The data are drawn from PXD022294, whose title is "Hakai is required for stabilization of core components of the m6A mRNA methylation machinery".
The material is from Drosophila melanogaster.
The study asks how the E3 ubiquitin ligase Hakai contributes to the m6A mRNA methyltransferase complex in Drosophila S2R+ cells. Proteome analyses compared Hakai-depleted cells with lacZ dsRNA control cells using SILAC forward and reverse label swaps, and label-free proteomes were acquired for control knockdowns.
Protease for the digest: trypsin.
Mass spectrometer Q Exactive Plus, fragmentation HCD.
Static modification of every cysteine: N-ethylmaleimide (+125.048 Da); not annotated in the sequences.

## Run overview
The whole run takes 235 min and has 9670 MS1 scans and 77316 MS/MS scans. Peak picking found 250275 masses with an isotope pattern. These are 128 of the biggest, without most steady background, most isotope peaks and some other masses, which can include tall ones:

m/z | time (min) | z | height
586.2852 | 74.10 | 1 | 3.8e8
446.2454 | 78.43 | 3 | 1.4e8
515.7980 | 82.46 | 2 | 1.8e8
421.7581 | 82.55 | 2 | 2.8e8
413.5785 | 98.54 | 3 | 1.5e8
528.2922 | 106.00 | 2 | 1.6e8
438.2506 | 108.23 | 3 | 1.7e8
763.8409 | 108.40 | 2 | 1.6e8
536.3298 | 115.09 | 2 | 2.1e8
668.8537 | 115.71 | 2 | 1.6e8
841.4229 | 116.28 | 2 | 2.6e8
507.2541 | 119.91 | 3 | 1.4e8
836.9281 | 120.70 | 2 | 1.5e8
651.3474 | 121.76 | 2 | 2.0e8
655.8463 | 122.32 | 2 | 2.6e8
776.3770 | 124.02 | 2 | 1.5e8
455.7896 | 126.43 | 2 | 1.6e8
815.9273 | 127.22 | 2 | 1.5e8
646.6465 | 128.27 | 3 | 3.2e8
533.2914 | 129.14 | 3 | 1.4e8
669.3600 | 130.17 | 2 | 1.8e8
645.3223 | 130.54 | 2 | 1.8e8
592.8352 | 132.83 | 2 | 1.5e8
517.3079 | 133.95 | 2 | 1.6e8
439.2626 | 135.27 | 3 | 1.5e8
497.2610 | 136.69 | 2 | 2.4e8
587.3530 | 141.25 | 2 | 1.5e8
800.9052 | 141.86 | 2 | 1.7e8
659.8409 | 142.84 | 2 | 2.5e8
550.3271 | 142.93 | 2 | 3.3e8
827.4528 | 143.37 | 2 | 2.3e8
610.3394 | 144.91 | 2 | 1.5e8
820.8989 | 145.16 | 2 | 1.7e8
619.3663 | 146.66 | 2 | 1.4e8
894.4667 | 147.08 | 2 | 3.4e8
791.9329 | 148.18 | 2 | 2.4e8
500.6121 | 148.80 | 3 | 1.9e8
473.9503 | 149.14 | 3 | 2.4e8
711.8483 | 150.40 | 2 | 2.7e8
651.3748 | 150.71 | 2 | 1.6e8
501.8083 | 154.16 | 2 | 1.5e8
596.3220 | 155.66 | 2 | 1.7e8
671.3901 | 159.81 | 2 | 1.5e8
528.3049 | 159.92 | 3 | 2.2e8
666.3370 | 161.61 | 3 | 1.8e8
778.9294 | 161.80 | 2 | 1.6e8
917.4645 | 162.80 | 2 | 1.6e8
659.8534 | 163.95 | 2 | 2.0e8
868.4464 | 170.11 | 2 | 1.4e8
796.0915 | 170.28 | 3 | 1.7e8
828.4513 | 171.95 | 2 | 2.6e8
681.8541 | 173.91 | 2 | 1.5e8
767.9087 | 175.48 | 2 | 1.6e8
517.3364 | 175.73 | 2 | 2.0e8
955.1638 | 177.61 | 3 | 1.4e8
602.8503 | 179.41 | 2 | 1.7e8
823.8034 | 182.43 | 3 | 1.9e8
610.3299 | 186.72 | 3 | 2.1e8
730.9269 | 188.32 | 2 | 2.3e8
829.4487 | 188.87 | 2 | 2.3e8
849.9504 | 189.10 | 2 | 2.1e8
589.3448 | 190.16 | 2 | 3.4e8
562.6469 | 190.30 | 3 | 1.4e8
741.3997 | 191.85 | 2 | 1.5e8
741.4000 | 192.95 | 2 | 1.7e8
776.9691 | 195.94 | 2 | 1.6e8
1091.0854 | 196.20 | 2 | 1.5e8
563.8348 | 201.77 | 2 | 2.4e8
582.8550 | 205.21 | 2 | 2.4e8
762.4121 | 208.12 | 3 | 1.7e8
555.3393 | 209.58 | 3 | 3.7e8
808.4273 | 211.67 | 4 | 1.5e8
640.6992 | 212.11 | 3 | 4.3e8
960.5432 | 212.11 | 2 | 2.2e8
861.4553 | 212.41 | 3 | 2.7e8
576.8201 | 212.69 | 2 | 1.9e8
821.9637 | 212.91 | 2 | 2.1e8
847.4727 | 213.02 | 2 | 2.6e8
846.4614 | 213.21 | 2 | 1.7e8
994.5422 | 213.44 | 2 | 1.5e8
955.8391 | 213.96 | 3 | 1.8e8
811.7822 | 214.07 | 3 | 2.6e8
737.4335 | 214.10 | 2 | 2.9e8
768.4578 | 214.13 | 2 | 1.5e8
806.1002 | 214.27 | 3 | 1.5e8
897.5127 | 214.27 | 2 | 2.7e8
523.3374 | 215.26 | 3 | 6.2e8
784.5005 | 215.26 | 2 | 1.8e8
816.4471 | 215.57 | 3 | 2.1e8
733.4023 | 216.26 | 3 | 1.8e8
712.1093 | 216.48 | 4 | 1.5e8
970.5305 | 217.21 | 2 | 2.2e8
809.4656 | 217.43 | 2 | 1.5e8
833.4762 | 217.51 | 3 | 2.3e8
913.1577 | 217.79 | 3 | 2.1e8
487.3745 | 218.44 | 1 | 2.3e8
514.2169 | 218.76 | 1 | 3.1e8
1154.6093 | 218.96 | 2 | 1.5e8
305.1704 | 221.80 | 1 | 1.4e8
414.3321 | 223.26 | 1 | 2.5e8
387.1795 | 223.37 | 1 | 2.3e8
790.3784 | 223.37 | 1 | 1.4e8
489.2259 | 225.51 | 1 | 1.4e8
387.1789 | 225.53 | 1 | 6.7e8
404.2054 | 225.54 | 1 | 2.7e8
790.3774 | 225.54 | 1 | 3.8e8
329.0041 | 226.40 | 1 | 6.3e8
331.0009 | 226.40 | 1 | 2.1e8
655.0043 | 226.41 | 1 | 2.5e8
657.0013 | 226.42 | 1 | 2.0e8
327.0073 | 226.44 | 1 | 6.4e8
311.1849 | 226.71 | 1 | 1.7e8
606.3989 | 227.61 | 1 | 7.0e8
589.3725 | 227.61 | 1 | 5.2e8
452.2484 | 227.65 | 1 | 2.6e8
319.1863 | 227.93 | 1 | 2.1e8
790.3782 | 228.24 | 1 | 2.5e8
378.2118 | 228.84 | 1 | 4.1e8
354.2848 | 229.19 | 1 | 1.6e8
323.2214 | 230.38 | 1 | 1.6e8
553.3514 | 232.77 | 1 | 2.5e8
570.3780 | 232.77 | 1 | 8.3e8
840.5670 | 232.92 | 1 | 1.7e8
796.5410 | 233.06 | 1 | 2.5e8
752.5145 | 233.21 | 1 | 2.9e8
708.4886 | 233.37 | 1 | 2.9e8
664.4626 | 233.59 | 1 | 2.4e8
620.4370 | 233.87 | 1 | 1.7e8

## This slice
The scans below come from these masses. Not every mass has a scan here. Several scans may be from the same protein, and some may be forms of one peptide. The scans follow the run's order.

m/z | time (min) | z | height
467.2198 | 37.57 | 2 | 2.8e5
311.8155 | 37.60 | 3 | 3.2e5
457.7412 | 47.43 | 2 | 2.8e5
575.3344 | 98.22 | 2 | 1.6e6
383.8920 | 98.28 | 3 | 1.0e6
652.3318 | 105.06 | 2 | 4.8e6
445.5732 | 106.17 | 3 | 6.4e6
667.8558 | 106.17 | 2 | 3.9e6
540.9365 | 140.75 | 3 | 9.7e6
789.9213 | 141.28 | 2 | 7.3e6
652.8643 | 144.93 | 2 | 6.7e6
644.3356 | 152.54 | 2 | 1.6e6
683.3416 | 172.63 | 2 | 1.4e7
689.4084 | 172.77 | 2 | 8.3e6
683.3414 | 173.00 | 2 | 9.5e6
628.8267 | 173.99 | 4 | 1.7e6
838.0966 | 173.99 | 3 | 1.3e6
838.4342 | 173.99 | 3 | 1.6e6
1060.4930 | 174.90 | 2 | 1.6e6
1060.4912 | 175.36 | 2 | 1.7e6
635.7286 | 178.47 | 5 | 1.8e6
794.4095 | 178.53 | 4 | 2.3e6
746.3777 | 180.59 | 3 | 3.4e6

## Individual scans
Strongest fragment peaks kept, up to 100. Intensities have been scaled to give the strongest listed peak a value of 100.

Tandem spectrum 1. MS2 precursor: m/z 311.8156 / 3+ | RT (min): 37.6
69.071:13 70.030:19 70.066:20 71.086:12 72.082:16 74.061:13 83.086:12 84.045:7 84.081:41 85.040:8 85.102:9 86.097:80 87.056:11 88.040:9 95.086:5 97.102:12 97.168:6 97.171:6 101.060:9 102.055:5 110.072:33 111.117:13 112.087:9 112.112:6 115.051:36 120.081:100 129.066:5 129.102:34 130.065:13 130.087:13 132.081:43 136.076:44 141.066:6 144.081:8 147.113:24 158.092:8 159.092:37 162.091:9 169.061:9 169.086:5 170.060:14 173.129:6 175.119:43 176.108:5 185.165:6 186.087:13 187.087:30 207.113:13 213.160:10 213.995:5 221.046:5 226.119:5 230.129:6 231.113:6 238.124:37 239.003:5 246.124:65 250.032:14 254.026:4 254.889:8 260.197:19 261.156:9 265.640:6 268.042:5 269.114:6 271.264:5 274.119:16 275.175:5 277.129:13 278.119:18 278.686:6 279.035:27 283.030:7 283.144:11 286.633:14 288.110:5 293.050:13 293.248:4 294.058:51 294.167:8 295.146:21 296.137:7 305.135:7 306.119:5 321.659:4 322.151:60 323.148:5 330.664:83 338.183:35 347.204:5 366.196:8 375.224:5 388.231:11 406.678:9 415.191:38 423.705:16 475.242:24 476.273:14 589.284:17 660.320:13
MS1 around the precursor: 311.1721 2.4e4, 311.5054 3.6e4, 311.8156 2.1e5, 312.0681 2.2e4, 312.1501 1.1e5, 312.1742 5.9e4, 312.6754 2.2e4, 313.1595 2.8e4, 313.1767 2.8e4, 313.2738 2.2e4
Matches:
- SWANHYR - confident, 99%
Protein: Myosin heavy chain 95F (jar, Q01989)
Fragment matches: {"y1": 175.119, "y2": 338.183, "y3": 475.242, "y3++": 238.124, "y4": 589.284, "y4++": 295.146, "y5": 660.320, "y5++": 330.664, "y6++": 423.705, "b2": 274.119, "y1-NH3": 158.092, "y4-NH3++": 286.633, "y5-NH3++": 322.151, "y6-NH3++": 415.191, "a2": 246.124, "internal ANH": 323.148, "imm. N": 87.056, "imm. H": 110.072, "imm. R-NH3": 112.087, "imm. Y": 136.076, "imm. W": 159.092}

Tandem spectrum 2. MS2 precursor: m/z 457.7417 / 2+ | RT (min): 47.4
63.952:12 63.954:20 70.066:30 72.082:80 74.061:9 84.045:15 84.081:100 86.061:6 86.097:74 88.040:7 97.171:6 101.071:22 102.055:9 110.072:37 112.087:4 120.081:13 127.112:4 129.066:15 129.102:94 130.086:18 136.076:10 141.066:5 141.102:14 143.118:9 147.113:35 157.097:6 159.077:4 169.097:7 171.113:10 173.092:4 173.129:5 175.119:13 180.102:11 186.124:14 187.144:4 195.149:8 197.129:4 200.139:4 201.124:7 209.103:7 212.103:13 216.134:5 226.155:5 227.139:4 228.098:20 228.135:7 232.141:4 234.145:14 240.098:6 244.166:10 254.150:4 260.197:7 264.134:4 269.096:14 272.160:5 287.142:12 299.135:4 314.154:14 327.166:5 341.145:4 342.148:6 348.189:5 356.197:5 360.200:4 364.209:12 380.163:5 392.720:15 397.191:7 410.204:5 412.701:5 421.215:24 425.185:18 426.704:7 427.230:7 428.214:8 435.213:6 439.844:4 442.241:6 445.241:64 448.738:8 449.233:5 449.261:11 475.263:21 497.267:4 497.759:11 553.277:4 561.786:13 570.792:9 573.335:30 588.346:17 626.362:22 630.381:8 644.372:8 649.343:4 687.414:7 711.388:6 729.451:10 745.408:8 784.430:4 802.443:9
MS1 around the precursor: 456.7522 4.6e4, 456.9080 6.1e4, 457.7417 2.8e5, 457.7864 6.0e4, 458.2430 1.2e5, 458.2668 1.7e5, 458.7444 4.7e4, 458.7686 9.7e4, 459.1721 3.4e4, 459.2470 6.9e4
Matches:
- CIKPNSK - probable, 85%
Protein: Myosin heavy chain 95F (jar, Q01989)
Fragment matches: {"y1": 147.113, "y2": 234.145, "y3": 348.189, "y4": 445.241, "y5": 573.335, "b2": 342.148, "y1-H2O": 129.102, "y1-NH3": 130.086, "y2-H2O": 216.134, "y4-H2O": 427.230, "y4-NH3": 428.214, "a2": 314.154, "precursor-H2O++": 448.738, "precursor-NH3++": 449.233, "internal PNS": 299.135, "imm. P": 70.066, "imm. K-NH3": 84.081, "imm. L/I": 86.097}

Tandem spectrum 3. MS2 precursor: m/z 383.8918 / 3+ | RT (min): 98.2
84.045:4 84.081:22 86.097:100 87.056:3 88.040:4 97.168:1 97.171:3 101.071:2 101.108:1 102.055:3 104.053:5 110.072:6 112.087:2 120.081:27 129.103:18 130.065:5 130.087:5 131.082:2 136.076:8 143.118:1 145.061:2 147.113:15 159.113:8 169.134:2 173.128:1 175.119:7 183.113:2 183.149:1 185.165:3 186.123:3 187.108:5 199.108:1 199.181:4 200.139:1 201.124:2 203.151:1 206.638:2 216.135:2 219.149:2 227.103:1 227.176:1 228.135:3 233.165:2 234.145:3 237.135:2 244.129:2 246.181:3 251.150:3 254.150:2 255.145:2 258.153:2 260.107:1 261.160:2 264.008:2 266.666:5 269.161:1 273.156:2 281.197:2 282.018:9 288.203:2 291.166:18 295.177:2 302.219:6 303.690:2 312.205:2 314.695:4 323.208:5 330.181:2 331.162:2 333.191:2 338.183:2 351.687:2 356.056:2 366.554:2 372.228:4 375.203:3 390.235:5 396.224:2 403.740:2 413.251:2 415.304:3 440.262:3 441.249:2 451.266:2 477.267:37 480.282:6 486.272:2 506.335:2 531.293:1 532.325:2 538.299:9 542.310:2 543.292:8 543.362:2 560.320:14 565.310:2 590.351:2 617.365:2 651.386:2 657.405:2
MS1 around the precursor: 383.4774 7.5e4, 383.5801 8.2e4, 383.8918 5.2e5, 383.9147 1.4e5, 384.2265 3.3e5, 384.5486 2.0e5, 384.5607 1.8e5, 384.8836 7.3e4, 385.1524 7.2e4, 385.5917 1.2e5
Matches:
- GKLNFISVGSK - confident, 99%
Protein: Myosin heavy chain 95F (jar, Q01989)
Fragment matches: {"y1": 147.113, "y2": 234.145, "y3": 291.166, "y4": 390.235, "y5": 477.267, "y6": 590.351, "b2": 186.123, "b4": 413.251, "b5": 560.320, "y1-H2O": 129.103, "y1-NH3": 130.087, "y2-H2O": 216.135, "y3-H2O": 273.156, "y4-H2O": 372.228, "y4-NH3++": 187.108, "b3-H2O": 281.197, "b4-NH3": 396.224, "b5-H2O": 542.310, "b5-NH3": 543.292, "a5": 532.325, "internal GS": 145.061, "internal IS-CO": 173.128, "internal IS-H2O": 183.113, "internal LN-CO": 200.139, "internal IS": 201.124, "internal LN": 228.135, "internal FI-CO": 233.165, "internal SVG": 244.129, "internal FI": 261.160, "internal SVGS": 331.162, "internal LNF": 375.203, "imm. K-NH3": 84.081, "imm. L/I": 86.097, "imm. N": 87.056, "imm. K": 101.108, "imm. F": 120.081}

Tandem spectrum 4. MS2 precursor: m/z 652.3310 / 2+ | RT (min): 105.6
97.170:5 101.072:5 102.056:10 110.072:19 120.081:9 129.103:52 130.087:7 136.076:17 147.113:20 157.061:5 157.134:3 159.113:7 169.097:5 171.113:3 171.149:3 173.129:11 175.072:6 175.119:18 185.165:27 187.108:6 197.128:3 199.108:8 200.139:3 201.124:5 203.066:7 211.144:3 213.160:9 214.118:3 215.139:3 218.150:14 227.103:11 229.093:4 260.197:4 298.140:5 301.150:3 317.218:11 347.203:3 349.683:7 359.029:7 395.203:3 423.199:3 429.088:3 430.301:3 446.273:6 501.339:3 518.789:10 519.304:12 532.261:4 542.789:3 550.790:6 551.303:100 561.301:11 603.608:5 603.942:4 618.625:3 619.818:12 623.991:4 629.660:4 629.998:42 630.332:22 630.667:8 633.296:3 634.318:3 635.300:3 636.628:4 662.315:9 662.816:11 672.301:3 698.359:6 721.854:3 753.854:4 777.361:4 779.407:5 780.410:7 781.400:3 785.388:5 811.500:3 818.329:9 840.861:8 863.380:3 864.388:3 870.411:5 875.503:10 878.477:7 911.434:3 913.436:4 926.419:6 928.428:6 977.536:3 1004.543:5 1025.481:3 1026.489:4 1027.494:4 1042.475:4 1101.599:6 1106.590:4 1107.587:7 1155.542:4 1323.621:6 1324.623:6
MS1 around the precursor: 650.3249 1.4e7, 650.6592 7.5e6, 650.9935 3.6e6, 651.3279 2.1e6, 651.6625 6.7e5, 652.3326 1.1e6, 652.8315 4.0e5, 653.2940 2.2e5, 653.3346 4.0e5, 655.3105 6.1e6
Matches:
- SDPENM(ox)LAIVAK - confident, 99%
Protein: Myosin heavy chain 95F (jar, Q01989)
Fragment matches: {"y1": 147.113, "y2": 218.150, "y3": 317.218, "y4": 430.301, "y5": 501.339, "y8": 875.503, "y9": 1004.543, "y10": 1101.599, "y10++": 551.303, "b2": 203.066, "y1-H2O": 129.103, "y1-NH3": 130.087, "y2-H2O": 200.139, "y2-NH3": 201.124, "y8-CH4SO": 811.500, "y10-CH4SO++": 519.304, "y10-NH3++": 542.789, "a2": 175.072, "internal PENM(ox)LA": 672.301, "imm. E": 102.056}

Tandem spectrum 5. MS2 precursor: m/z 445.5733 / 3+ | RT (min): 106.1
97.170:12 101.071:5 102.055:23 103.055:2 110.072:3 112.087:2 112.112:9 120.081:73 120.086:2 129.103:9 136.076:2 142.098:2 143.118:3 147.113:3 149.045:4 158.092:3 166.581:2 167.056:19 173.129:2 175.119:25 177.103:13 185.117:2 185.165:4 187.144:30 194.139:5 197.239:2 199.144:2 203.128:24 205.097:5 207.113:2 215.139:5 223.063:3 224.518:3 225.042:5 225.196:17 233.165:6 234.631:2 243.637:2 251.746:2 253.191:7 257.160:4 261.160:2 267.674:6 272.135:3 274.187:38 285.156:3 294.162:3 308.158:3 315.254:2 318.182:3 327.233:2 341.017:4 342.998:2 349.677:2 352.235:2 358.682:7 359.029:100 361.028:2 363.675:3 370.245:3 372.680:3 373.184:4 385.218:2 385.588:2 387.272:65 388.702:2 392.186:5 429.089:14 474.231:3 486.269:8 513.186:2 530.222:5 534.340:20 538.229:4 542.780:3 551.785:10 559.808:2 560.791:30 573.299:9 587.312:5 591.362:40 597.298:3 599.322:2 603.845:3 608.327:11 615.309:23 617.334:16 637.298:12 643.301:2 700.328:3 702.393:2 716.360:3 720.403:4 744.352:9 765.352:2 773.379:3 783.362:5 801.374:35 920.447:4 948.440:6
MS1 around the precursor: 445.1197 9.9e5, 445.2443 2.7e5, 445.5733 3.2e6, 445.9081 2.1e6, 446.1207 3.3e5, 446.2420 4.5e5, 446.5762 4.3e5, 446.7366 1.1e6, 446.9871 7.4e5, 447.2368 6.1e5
Matches:
- TLRDEEGFLVR - confident, 99%
Protein: Myosin heavy chain 95F (jar, Q01989)
Fragment matches: {"y1": 175.119, "y2": 274.187, "y3": 387.272, "y3++": 194.139, "y4": 534.340, "y4++": 267.674, "y5": 591.362, "y6": 720.403, "y9++": 560.791, "y10++": 617.334, "b2": 215.139, "b4": 486.269, "b4++": 243.637, "b5": 615.309, "b5++": 308.158, "b6": 744.352, "b6++": 372.680, "b7": 801.374, "b8": 948.440, "y1-NH3": 158.092, "y2-NH3": 257.160, "y3-NH3": 370.245, "y6-H2O": 702.393, "y8-NH3++": 474.231, "y9-H2O++": 551.785, "y10-H2O++": 608.327, "b4-H2O++": 234.631, "b5-H2O": 597.298, "b6-H2O++": 363.675, "b7-H2O": 783.362, "b7-H2O++": 392.186, "a2": 187.144, "a5": 587.312, "a6": 716.360, "a7": 773.379, "a8": 920.447, "internal GF-CO": 177.103, "internal GF": 205.097, "internal FL-CO": 233.165, "internal FL": 261.160, "internal RD": 272.135, "internal GFL": 318.182, "internal LRD": 385.218, "internal RDEE": 530.222, "imm. E": 102.055, "imm. R-NH3": 112.087, "imm. F": 120.081}

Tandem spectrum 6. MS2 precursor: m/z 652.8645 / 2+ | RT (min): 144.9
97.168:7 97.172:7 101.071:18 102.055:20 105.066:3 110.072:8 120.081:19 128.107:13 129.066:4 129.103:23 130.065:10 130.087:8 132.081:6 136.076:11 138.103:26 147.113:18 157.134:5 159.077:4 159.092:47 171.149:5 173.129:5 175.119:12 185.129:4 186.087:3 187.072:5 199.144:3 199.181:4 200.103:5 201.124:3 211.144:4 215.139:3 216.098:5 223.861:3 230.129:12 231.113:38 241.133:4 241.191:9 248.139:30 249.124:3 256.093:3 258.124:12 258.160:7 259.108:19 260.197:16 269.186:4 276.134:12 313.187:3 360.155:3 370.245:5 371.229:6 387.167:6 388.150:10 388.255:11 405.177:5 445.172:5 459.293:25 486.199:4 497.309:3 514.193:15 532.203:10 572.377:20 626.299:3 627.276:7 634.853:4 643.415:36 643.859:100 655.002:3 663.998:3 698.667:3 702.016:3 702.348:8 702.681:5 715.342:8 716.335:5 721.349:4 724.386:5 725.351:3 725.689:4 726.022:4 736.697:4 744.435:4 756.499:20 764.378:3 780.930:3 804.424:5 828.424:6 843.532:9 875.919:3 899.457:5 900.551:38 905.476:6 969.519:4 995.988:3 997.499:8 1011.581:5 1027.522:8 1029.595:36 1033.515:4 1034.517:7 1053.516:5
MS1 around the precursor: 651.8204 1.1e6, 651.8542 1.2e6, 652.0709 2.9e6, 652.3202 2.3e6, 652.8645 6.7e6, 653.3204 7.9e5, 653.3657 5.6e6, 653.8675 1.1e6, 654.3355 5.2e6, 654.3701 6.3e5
Matches:
- QFEGSLALAQLK - confident, 99%
Protein: Myosin heavy chain 95F (jar, Q01989)
Fragment matches: {"y1": 147.113, "y2": 260.197, "y3": 388.255, "y4": 459.293, "y5": 572.377, "y6": 643.415, "y7": 756.499, "y8": 843.532, "y9": 900.551, "y10": 1029.595, "b2": 276.134, "b3": 405.177, "y1-H2O": 129.103, "y1-NH3": 130.087, "y3-H2O": 370.245, "y3-NH3": 371.229, "y10-H2O": 1011.581, "b2-H2O": 258.124, "b2-NH3": 259.108, "b3-H2O": 387.167, "b3-NH3": 388.150, "b4-NH3": 445.172, "b5-NH3": 532.203, "b7-H2O": 715.342, "b8-H2O": 828.424, "b9-H2O": 899.457, "b10-H2O": 1027.522, "a1": 101.071, "a2": 248.139, "precursor-H2O++": 643.859, "internal LA-CO": 157.134, "internal EG-CO": 159.077, "internal SL-CO": 173.129, "internal LA": 185.129, "internal EG": 187.072, "internal AQ": 200.103, "internal SL": 201.124, "internal LAQ": 313.187, "imm. E": 102.055, "imm. F": 120.081}

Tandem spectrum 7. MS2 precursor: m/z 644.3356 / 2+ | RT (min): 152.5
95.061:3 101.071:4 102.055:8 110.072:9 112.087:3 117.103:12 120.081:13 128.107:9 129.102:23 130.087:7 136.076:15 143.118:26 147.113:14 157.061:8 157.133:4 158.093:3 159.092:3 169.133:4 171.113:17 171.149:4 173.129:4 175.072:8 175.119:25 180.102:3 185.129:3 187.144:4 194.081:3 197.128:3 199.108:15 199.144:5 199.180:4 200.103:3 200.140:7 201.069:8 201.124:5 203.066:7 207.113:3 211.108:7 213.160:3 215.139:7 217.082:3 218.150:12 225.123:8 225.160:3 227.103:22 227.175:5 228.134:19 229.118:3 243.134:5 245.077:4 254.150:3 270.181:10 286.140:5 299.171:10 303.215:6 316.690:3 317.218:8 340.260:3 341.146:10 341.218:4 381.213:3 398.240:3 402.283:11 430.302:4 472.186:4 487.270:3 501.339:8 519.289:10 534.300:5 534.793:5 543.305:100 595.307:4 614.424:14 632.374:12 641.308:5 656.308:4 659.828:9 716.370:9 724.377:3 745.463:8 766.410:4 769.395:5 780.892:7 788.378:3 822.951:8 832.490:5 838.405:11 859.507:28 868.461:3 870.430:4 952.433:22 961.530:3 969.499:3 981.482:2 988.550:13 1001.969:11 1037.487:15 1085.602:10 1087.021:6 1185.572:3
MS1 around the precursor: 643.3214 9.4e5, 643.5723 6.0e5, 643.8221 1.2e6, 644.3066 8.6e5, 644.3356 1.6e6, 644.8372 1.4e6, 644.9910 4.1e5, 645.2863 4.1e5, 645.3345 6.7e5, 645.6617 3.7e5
Compared with scan 4, this peptide measures about 15.99 Da lighter. Shared peaks include scan 4's b2, y1, y2, y3, y4 and y5. Moved by the same mass, divided by the ion's charge: that scan's y8 to 859.507, y9 to 988.550, y10 to 1085.602, y10++ to 543.305.
Matches:
- SDPENMLAIVAK - confident, 99%
Protein: Myosin heavy chain 95F (jar, Q01989)
Fragment matches: {"y1": 147.113, "y2": 218.150, "y3": 317.218, "y4": 430.302, "y5": 501.339, "y6": 614.424, "y7": 745.463, "y8": 859.507, "y9": 988.550, "y10": 1085.602, "y10++": 543.305, "b2": 203.066, "y1-H2O": 129.102, "y1-NH3": 130.087, "y2-H2O": 200.140, "y2-NH3": 201.124, "y10-H2O++": 534.300, "y10-NH3++": 534.793, "a2": 175.072, "internal PEN": 341.146, "internal PENM": 472.186, "internal PENMLA": 656.308, "imm. E": 102.055}

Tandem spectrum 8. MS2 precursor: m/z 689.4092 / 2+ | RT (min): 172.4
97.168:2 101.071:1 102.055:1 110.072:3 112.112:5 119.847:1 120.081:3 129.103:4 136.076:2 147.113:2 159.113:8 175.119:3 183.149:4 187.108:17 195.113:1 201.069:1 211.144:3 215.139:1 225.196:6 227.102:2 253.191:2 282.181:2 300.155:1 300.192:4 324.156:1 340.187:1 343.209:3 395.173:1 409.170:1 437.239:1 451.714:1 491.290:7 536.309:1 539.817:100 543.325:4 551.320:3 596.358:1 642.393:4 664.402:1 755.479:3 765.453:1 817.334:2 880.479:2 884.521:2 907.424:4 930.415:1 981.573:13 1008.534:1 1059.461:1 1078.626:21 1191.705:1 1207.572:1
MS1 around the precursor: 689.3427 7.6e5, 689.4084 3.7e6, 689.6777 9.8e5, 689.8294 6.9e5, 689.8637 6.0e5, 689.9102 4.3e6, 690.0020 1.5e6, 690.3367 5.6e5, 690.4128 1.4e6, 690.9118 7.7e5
Matches:
- SVLPPELVSLPAR - confident, 99%
Protein: Myosin heavy chain 95F (jar, Q01989)
Fragment matches: {"y1": 175.119, "y3": 343.209, "y5": 543.325, "y6": 642.393, "y7": 755.479, "y8": 884.521, "y9": 981.573, "y9++": 491.290, "y10": 1078.626, "y10++": 539.817, "y11": 1191.705, "y11++": 596.358, "b2": 187.108, "b3": 300.192, "b3-H2O": 282.181, "a2": 159.113, "internal LP-CO": 183.149, "internal PP": 195.113, "internal LP": 211.144, "internal PE": 227.102, "internal PPE": 324.156, "internal PEL": 340.187, "internal LPPE": 437.239, "internal PPELV": 536.309, "imm. E": 102.055}

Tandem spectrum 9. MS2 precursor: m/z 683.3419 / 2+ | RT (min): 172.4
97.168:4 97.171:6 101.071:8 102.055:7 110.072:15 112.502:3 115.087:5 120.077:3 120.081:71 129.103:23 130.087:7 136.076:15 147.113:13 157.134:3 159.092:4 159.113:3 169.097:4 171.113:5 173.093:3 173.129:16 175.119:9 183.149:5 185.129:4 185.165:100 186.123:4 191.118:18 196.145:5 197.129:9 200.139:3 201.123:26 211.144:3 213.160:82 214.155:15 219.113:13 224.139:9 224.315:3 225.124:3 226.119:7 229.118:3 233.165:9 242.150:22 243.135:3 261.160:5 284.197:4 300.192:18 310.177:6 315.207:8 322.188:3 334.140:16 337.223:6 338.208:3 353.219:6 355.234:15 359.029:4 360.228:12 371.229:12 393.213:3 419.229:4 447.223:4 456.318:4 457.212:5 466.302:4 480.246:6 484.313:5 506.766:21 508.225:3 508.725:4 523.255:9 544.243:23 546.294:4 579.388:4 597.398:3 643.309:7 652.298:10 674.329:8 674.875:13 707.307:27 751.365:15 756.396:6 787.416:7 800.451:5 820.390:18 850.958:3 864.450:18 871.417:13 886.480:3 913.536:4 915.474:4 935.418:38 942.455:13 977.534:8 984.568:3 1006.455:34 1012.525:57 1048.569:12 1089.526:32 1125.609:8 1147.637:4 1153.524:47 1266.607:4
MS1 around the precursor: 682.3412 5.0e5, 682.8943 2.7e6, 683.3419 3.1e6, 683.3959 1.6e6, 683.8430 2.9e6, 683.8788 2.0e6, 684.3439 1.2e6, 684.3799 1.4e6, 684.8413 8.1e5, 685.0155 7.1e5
Matches:
- VLFADLYSM(ox)YK - confident, 99%
Protein: Myosin heavy chain 95F (jar, Q01989)
Fragment matches: {"y1": 147.113, "y2": 310.177, "y3": 457.212, "y4": 544.243, "y5": 707.307, "y6": 820.390, "y7": 935.418, "y8": 1006.455, "y9": 1153.524, "y10": 1266.607, "b2": 213.160, "b3": 360.228, "b5": 546.294, "y1-H2O": 129.103, "y1-NH3": 130.087, "y3-CH4SO": 393.213, "y4-CH4SO": 480.246, "y5-CH4SO": 643.309, "y6-CH4SO": 756.396, "y7-CH4SO": 871.417, "y8-CH4SO": 942.455, "y9-CH4SO": 1089.526, "a2": 185.165, "internal FA-CO": 191.118, "internal DL-CO": 201.123, "internal FA": 219.113, "internal DL": 229.118, "internal LF-CO": 233.165, "internal LF": 261.160, "internal FAD": 334.140, "internal LFAD": 447.223, "imm. F": 120.081, "imm. Y": 136.076}
Likely also present: QLLPQITVCAR/2 at m/z 683.88, with y1 175.119, b2 242.150, b3 355.234, y5 674.329, y6 787.416, y7 915.474, y8 1012.525, y9 1125.609

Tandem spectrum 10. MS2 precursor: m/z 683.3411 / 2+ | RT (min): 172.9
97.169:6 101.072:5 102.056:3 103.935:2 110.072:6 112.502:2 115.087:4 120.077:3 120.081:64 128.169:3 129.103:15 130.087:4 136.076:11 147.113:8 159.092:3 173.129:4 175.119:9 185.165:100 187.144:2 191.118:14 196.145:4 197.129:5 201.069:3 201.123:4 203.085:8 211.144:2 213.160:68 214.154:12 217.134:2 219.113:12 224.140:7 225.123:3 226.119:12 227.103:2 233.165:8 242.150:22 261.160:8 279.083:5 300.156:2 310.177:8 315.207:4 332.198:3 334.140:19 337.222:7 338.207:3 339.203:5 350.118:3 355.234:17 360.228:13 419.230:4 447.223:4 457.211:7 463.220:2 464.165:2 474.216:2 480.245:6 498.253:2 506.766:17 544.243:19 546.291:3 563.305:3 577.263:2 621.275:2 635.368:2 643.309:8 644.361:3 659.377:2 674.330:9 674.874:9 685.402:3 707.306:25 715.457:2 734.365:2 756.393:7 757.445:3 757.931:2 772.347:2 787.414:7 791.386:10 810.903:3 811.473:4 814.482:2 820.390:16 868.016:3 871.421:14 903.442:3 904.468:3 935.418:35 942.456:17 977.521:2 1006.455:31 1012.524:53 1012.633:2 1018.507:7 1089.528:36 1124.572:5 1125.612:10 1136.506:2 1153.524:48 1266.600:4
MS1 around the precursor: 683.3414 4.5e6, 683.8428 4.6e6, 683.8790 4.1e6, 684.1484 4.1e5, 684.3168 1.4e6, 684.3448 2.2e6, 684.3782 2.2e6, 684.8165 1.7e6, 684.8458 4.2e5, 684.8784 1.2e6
The same precursor as scan 9 and at about the same time. Shared peaks include scan 9's y3, y4, y5, y6, y7, y8, y9 and y10.
Matches:
- VLFADLYSM(ox)YK - confident, 99%
Protein: Myosin heavy chain 95F (jar, Q01989)
Fragment matches: {"y1": 147.113, "y2": 310.177, "y3": 457.211, "y4": 544.243, "y5": 707.306, "y6": 820.390, "y7": 935.418, "y8": 1006.455, "y9": 1153.524, "y9++": 577.263, "y10": 1266.600, "b2": 213.160, "b3": 360.228, "b5": 546.291, "b6": 659.377, "y1-H2O": 129.103, "y1-NH3": 130.087, "y4-CH4SO": 480.245, "y5-CH4SO": 643.309, "y6-CH4SO": 756.393, "y7-CH4SO": 871.421, "y8-CH4SO": 942.456, "y9-CH4SO": 1089.528, "y9-NH3": 1136.506, "a2": 185.165, "precursor-H2O++": 674.330, "internal FA-CO": 191.118, "internal FA": 219.113, "internal LF-CO": 233.165, "internal LF": 261.160, "internal ADL": 300.156, "internal LFA": 332.198, "internal FAD": 334.140, "internal LFAD": 447.223, "internal ADLY": 463.220, "imm. F": 120.081, "imm. Y": 136.076}
Likely also present: QLLPQITVCAR/2 at m/z 683.88, with y1 175.119, b2 242.150, b3 355.234, y3 474.216, y6 787.414, y8 1012.524, y9 1125.612

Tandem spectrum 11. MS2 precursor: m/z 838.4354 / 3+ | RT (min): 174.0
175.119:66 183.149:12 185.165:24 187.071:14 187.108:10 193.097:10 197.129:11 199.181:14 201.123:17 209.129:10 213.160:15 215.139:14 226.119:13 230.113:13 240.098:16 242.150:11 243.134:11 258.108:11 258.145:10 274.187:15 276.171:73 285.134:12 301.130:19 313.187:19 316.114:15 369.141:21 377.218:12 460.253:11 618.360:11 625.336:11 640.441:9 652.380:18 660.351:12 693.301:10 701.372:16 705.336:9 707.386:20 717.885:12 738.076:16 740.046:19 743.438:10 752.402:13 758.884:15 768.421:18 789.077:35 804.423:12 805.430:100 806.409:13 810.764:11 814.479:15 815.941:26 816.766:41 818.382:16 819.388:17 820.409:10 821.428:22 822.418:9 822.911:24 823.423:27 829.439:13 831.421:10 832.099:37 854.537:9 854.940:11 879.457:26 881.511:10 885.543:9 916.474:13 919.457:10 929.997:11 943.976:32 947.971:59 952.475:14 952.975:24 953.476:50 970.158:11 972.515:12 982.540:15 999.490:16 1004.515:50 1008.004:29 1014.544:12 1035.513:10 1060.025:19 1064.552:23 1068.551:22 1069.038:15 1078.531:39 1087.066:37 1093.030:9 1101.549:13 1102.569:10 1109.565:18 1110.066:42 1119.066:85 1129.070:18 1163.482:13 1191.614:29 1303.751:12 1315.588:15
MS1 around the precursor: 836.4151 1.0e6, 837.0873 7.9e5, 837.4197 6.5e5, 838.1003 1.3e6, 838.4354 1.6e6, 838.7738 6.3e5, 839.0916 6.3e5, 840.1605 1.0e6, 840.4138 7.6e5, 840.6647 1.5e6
Matches:
- FKTQLGELM(ox)EKLEQNGTNFIR via the M+1 peak - confident, 99%
Protein: Myosin heavy chain 95F (jar, Q01989)
Fragment matches: {"y1": 175.119, "y6": 707.386, "y7": 821.428, "y9": 1078.531, "y10": 1191.614, "y11++": 660.351, "y14++": 854.940, "y15++": 919.457, "y16++": 947.971, "y17++": 1004.515, "y18++": 1068.551, "y19++": 1119.066, "y20+++": 789.077, "b2": 276.171, "b3": 377.218, "b5": 618.360, "b7": 804.423, "b9": 1064.552, "b12++": 717.885, "y17-CH4SO++": 972.515, "y18-NH3++": 1060.025, "y19-CH4SO++": 1087.066, "y19-H2O++": 1110.066, "precursor-CH4SO+++": 816.766, "precursor-H2O+++": 832.099, "b7 iso1": 805.430}

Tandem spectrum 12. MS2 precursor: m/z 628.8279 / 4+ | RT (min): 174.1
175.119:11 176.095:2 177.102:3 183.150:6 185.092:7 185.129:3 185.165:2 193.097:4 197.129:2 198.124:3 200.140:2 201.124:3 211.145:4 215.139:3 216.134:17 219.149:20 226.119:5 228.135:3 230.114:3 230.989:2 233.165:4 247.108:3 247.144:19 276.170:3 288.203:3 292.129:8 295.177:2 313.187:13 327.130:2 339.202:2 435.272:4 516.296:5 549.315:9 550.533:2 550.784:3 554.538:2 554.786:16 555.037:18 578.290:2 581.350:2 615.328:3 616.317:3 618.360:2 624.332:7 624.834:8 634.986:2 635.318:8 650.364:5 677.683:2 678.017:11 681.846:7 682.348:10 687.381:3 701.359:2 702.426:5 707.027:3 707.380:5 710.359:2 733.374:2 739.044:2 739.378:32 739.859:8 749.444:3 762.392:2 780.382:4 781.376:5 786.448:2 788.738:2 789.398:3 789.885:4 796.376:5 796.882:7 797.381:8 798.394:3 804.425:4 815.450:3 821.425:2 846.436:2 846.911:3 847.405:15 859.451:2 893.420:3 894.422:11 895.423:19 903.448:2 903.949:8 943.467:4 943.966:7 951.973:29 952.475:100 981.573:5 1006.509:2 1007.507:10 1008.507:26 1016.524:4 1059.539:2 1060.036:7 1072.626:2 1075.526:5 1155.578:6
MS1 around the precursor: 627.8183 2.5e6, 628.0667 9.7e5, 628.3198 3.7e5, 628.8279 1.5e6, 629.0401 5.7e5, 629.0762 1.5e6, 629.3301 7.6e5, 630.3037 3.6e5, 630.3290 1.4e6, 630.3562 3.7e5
Matches:
- FKTQLGELM(ox)EKLEQNGTNFIR - probable, 90%
Protein: Myosin heavy chain 95F (jar, Q01989)
Fragment matches: {"y1": 175.119, "y2": 288.203, "y3": 435.272, "y4": 549.315, "y5": 650.364, "y6": 707.380, "y7": 821.425, "y13++": 798.394, "b2": 276.170, "b5": 618.360, "b7": 804.425, "b14++": 846.436, "b15++": 903.448, "y13-H2O++": 789.398, "y13-NH3++": 789.885, "y18-H2O++": 1059.539, "y18-NH3++": 1060.036}
Likely also present: SGFPSKPITNDDTDRIFVCLR/4 at m/z 627.31, with b3 292.129, y4 615.328, b7 701.359, y5 762.392

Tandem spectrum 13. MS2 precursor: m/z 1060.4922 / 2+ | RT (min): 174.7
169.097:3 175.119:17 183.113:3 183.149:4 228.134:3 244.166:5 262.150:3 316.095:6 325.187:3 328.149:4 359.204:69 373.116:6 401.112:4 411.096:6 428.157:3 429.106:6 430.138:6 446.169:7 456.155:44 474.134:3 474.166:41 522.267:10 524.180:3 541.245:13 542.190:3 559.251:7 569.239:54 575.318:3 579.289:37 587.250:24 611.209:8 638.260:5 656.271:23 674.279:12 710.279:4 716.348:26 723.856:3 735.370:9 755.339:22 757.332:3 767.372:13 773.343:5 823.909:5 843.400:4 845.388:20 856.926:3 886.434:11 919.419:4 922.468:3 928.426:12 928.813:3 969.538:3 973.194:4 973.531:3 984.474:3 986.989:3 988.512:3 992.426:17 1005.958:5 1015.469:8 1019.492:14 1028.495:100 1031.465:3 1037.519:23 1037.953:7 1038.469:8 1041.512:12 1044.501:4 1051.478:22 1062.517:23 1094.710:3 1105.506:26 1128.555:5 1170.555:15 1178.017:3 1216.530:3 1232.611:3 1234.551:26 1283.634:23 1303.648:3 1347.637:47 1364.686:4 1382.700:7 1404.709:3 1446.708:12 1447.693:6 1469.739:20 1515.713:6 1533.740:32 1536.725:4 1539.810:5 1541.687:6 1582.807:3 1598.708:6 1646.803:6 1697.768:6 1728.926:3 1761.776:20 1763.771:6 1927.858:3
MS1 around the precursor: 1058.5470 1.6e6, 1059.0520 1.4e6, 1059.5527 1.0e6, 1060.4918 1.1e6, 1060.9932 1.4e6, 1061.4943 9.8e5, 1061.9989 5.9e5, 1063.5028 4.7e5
Matches:
- CSGTISVLELM(ox)EHGYPSR - confident, 99%
Protein: Myosin heavy chain 95F (jar, Q01989)
Fragment matches: {"y1": 175.119, "y2": 262.150, "y3": 359.204, "y4": 522.267, "y5": 579.289, "y6": 716.348, "y7": 845.388, "y8": 992.426, "y9": 1105.506, "y10": 1234.551, "y11": 1347.637, "y12": 1446.708, "y12++": 723.856, "y13": 1533.740, "y13++": 767.372, "y14": 1646.803, "y14++": 823.909, "b2": 316.095, "b3": 373.116, "b4": 474.166, "b5": 587.250, "b6": 674.279, "b7": 773.343, "b8": 886.434, "b9": 1015.469, "b10": 1128.555, "b13": 1541.687, "b14": 1598.708, "b15": 1761.776, "y8-CH4SO": 928.426, "y9-CH4SO": 1041.512, "y10-CH4SO": 1170.555, "y10-H2O": 1216.530, "y11-CH4SO": 1283.634, "y12-CH4SO": 1382.700, "y13-CH4SO": 1469.739, "y13-H2O": 1515.713, "y13-CH4SO++": 735.370, "b4-H2O": 456.155, "b5-H2O": 569.239, "b6-H2O": 656.271, "b7-H2O": 755.339, "b17-H2O": 1927.858, "a4": 446.169, "a5": 559.251, "precursor-CH4SO++": 1028.495, "precursor-H2O++": 1051.478}

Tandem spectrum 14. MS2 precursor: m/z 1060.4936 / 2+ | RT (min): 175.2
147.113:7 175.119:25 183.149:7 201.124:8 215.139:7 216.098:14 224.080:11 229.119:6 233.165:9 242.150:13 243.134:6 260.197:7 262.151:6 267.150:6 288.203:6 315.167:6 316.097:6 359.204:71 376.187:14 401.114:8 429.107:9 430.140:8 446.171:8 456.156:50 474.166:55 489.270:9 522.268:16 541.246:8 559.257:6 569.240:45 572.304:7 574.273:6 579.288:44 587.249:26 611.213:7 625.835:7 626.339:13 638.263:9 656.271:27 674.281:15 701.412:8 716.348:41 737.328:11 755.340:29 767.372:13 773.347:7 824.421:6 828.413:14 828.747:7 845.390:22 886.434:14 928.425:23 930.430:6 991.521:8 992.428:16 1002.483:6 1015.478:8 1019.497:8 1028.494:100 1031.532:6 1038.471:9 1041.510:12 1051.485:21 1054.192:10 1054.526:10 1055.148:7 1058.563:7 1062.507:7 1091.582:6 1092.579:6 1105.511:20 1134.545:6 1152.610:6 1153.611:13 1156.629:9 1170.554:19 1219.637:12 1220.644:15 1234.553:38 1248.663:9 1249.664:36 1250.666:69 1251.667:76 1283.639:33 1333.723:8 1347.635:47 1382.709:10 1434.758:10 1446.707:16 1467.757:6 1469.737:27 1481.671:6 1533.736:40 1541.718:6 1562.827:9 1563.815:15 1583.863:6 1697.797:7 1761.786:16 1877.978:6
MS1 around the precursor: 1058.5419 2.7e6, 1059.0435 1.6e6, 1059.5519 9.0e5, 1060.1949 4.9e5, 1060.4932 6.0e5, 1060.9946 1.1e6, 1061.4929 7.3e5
Same precursor as scan 13 and at about the same time. Recurring here: that scan's y7, y8, y9, y10, y11, y12, y13 and y13++.
Matches:
- CSGTISVLELM(ox)EHGYPSR - confident, 99%
Protein: Myosin heavy chain 95F (jar, Q01989)
Fragment matches: {"y1": 175.119, "y2": 262.151, "y3": 359.204, "y4": 522.268, "y5": 579.288, "y6": 716.348, "y7": 845.390, "y8": 992.428, "y9": 1105.511, "y10": 1234.553, "y11": 1347.635, "y12": 1446.707, "y13": 1533.736, "y13++": 767.372, "b2": 316.097, "b4": 474.166, "b5": 587.249, "b6": 674.281, "b7": 773.347, "b8": 886.434, "b9": 1015.478, "b15": 1761.786, "y8-CH4SO": 928.425, "y9-CH4SO": 1041.510, "y10-CH4SO": 1170.554, "y11-CH4SO": 1283.639, "y12-CH4SO": 1382.709, "y13-CH4SO": 1469.737, "b4-H2O": 456.156, "b5-H2O": 569.240, "b6-H2O": 656.271, "b7-H2O": 755.340, "a4": 446.171, "a5": 559.257, "precursor-CH4SO++": 1028.494, "precursor-H2O++": 1051.485, "internal IS": 201.124, "internal TI": 215.139, "internal LE": 243.134}

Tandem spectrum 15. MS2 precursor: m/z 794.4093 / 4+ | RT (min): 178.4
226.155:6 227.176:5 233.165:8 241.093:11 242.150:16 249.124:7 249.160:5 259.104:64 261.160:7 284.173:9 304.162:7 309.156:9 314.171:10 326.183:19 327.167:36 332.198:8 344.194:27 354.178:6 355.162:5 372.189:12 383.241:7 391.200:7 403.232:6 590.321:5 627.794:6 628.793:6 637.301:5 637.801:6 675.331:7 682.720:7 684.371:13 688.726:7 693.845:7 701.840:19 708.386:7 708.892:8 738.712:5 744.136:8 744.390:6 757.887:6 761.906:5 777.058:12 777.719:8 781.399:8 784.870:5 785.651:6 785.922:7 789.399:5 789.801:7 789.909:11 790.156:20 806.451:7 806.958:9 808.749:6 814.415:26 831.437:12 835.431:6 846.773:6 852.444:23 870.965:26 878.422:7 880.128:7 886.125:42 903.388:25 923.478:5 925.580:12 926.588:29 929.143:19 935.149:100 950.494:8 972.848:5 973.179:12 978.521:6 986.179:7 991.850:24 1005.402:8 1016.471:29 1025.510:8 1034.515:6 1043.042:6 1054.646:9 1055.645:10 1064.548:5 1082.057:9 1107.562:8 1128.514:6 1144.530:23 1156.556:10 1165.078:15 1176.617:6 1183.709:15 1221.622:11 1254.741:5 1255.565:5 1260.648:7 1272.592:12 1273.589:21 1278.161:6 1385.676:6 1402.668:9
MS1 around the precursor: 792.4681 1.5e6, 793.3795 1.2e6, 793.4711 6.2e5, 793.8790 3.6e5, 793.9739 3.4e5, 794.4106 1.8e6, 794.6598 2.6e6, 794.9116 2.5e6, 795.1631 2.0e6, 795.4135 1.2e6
Matches:
- SNGIFTLLDEESKLPKPSYSHFTAEVHK - confident, 99%
Protein: Myosin heavy chain 95F (jar, Q01989)
Fragment matches: {"y2": 284.173, "y3": 383.241, "y6": 684.371, "y7": 831.437, "y12": 1402.668, "y12++": 701.840, "y14++": 814.415, "y15++": 870.965, "y17++": 978.521, "y18++": 1043.042, "y19++": 1107.562, "y19+++": 738.712, "y20++": 1165.078, "y20+++": 777.058, "y21++": 1221.622, "y22++": 1278.161, "y22+++": 852.444, "y23+++": 886.125, "y24+++": 935.149, "y25+++": 972.848, "y26+++": 991.850, "y26++++": 744.136, "b3": 259.104, "b4": 372.189, "y8-H2O": 950.494, "y20-NH3++": 1156.556, "b3-H2O": 241.093, "b4-H2O": 354.178, "b4-NH3": 355.162, "a4": 344.194, "precursor-H2O++++": 789.909, "precursor-NH3++++": 790.156, "internal PK": 226.155, "internal LL": 227.176, "internal IF-CO": 233.165, "internal FT": 249.124, "internal IF": 261.160, "y26++++ iso1": 744.390, "y25+++ iso1": 973.179}

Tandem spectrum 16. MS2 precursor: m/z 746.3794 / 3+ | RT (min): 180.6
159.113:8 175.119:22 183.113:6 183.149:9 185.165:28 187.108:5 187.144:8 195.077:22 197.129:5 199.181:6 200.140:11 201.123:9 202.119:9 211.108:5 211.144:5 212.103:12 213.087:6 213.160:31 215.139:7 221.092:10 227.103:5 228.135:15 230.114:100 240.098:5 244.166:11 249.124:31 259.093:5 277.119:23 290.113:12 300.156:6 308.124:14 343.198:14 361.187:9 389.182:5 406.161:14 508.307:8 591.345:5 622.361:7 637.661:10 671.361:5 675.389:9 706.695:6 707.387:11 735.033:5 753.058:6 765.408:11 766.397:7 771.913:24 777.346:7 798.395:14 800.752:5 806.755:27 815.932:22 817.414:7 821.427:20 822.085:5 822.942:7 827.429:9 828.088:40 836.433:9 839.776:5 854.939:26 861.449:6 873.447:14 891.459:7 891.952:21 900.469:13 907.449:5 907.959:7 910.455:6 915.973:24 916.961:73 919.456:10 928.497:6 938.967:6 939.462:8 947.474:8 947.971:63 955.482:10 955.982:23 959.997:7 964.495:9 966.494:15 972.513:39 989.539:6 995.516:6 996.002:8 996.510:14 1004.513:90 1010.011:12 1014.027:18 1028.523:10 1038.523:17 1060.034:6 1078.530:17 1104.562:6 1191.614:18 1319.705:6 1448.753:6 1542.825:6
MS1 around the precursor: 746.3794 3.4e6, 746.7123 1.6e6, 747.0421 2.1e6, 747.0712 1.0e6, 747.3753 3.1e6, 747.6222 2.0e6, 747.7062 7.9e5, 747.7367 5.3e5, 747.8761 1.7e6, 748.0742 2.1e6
Relative to scan 12, this peptide measures about 275.17 Da lighter. Recurring here: scan 12's y1, y6, y7 and y13++. Shifted by that mass: that scan's b5 to 343.198 (b3 here).
Matches:
- TQLGELM(ox)EKLEQNGTNFIR - confident, 99%
Protein: Myosin heavy chain 95F (jar, Q01989)
Fragment matches: {"y1": 175.119, "y6": 707.387, "y7": 821.427, "y9": 1078.530, "y10": 1191.614, "y11": 1319.705, "y12": 1448.753, "y13++": 798.395, "y14++": 854.939, "y15++": 919.456, "y16++": 947.971, "y17++": 1004.513, "b2": 230.114, "b3": 343.198, "y13-CH4SO++": 766.397, "y14-CH4SO++": 822.942, "y15-H2O++": 910.455, "y16-CH4SO++": 915.973, "y16-H2O++": 938.967, "y16-NH3++": 939.462, "y17-CH4SO++": 972.513, "y17-H2O++": 995.516, "y17-NH3++": 996.002, "y18-NH3++": 1060.034, "b2-H2O": 212.103, "b2-NH3": 213.087, "a2": 202.119, "internal LGE": 300.156, "y17-NH3++ iso1": 996.510}

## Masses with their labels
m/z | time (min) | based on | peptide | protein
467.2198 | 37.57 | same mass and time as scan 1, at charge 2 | SWANHYR | jar
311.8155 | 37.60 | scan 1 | SWANHYR | jar
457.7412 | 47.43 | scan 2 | CIKPNSK | jar
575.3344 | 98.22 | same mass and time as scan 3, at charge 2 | GKLNFISVGSK | jar
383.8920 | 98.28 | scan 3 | GKLNFISVGSK | jar
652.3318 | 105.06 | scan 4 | SDPENM(ox)LAIVAK | jar
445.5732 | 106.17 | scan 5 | TLRDEEGFLVR | jar
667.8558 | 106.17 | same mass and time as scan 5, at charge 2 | TLRDEEGFLVR | jar
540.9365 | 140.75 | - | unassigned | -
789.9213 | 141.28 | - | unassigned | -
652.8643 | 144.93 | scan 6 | QFEGSLALAQLK | jar
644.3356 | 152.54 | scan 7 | SDPENMLAIVAK | jar
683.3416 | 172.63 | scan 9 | VLFADLYSM(ox)YK | jar
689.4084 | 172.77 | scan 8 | SVLPPELVSLPAR | jar
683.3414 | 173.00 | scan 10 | VLFADLYSM(ox)YK | jar
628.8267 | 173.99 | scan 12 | FKTQLGELM(ox)EKLEQNGTNFIR | jar
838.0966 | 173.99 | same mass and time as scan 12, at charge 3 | FKTQLGELM(ox)EKLEQNGTNFIR | jar
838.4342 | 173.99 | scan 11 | FKTQLGELM(ox)EKLEQNGTNFIR via the M+1 peak | jar
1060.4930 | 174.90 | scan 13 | CSGTISVLELM(ox)EHGYPSR | jar
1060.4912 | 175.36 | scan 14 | CSGTISVLELM(ox)EHGYPSR | jar
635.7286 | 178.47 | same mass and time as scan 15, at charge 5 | SNGIFTLLDEESKLPKPSYSHFTAEVHK | jar
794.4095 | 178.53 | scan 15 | SNGIFTLLDEESKLPKPSYSHFTAEVHK | jar
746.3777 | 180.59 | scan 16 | TQLGELM(ox)EKLEQNGTNFIR | jar

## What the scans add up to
- Scans 1, 2, 3, 4, 5, 6, 7, 8, 9, 10, 11, 12, 13, 14, 15 and 16: 12 peptides of Myosin heavy chain 95F (jar, Q01989). These scans cover residues 522-556, 570-580, 631-669, 674-727 and 767-778 of its 1253 residues.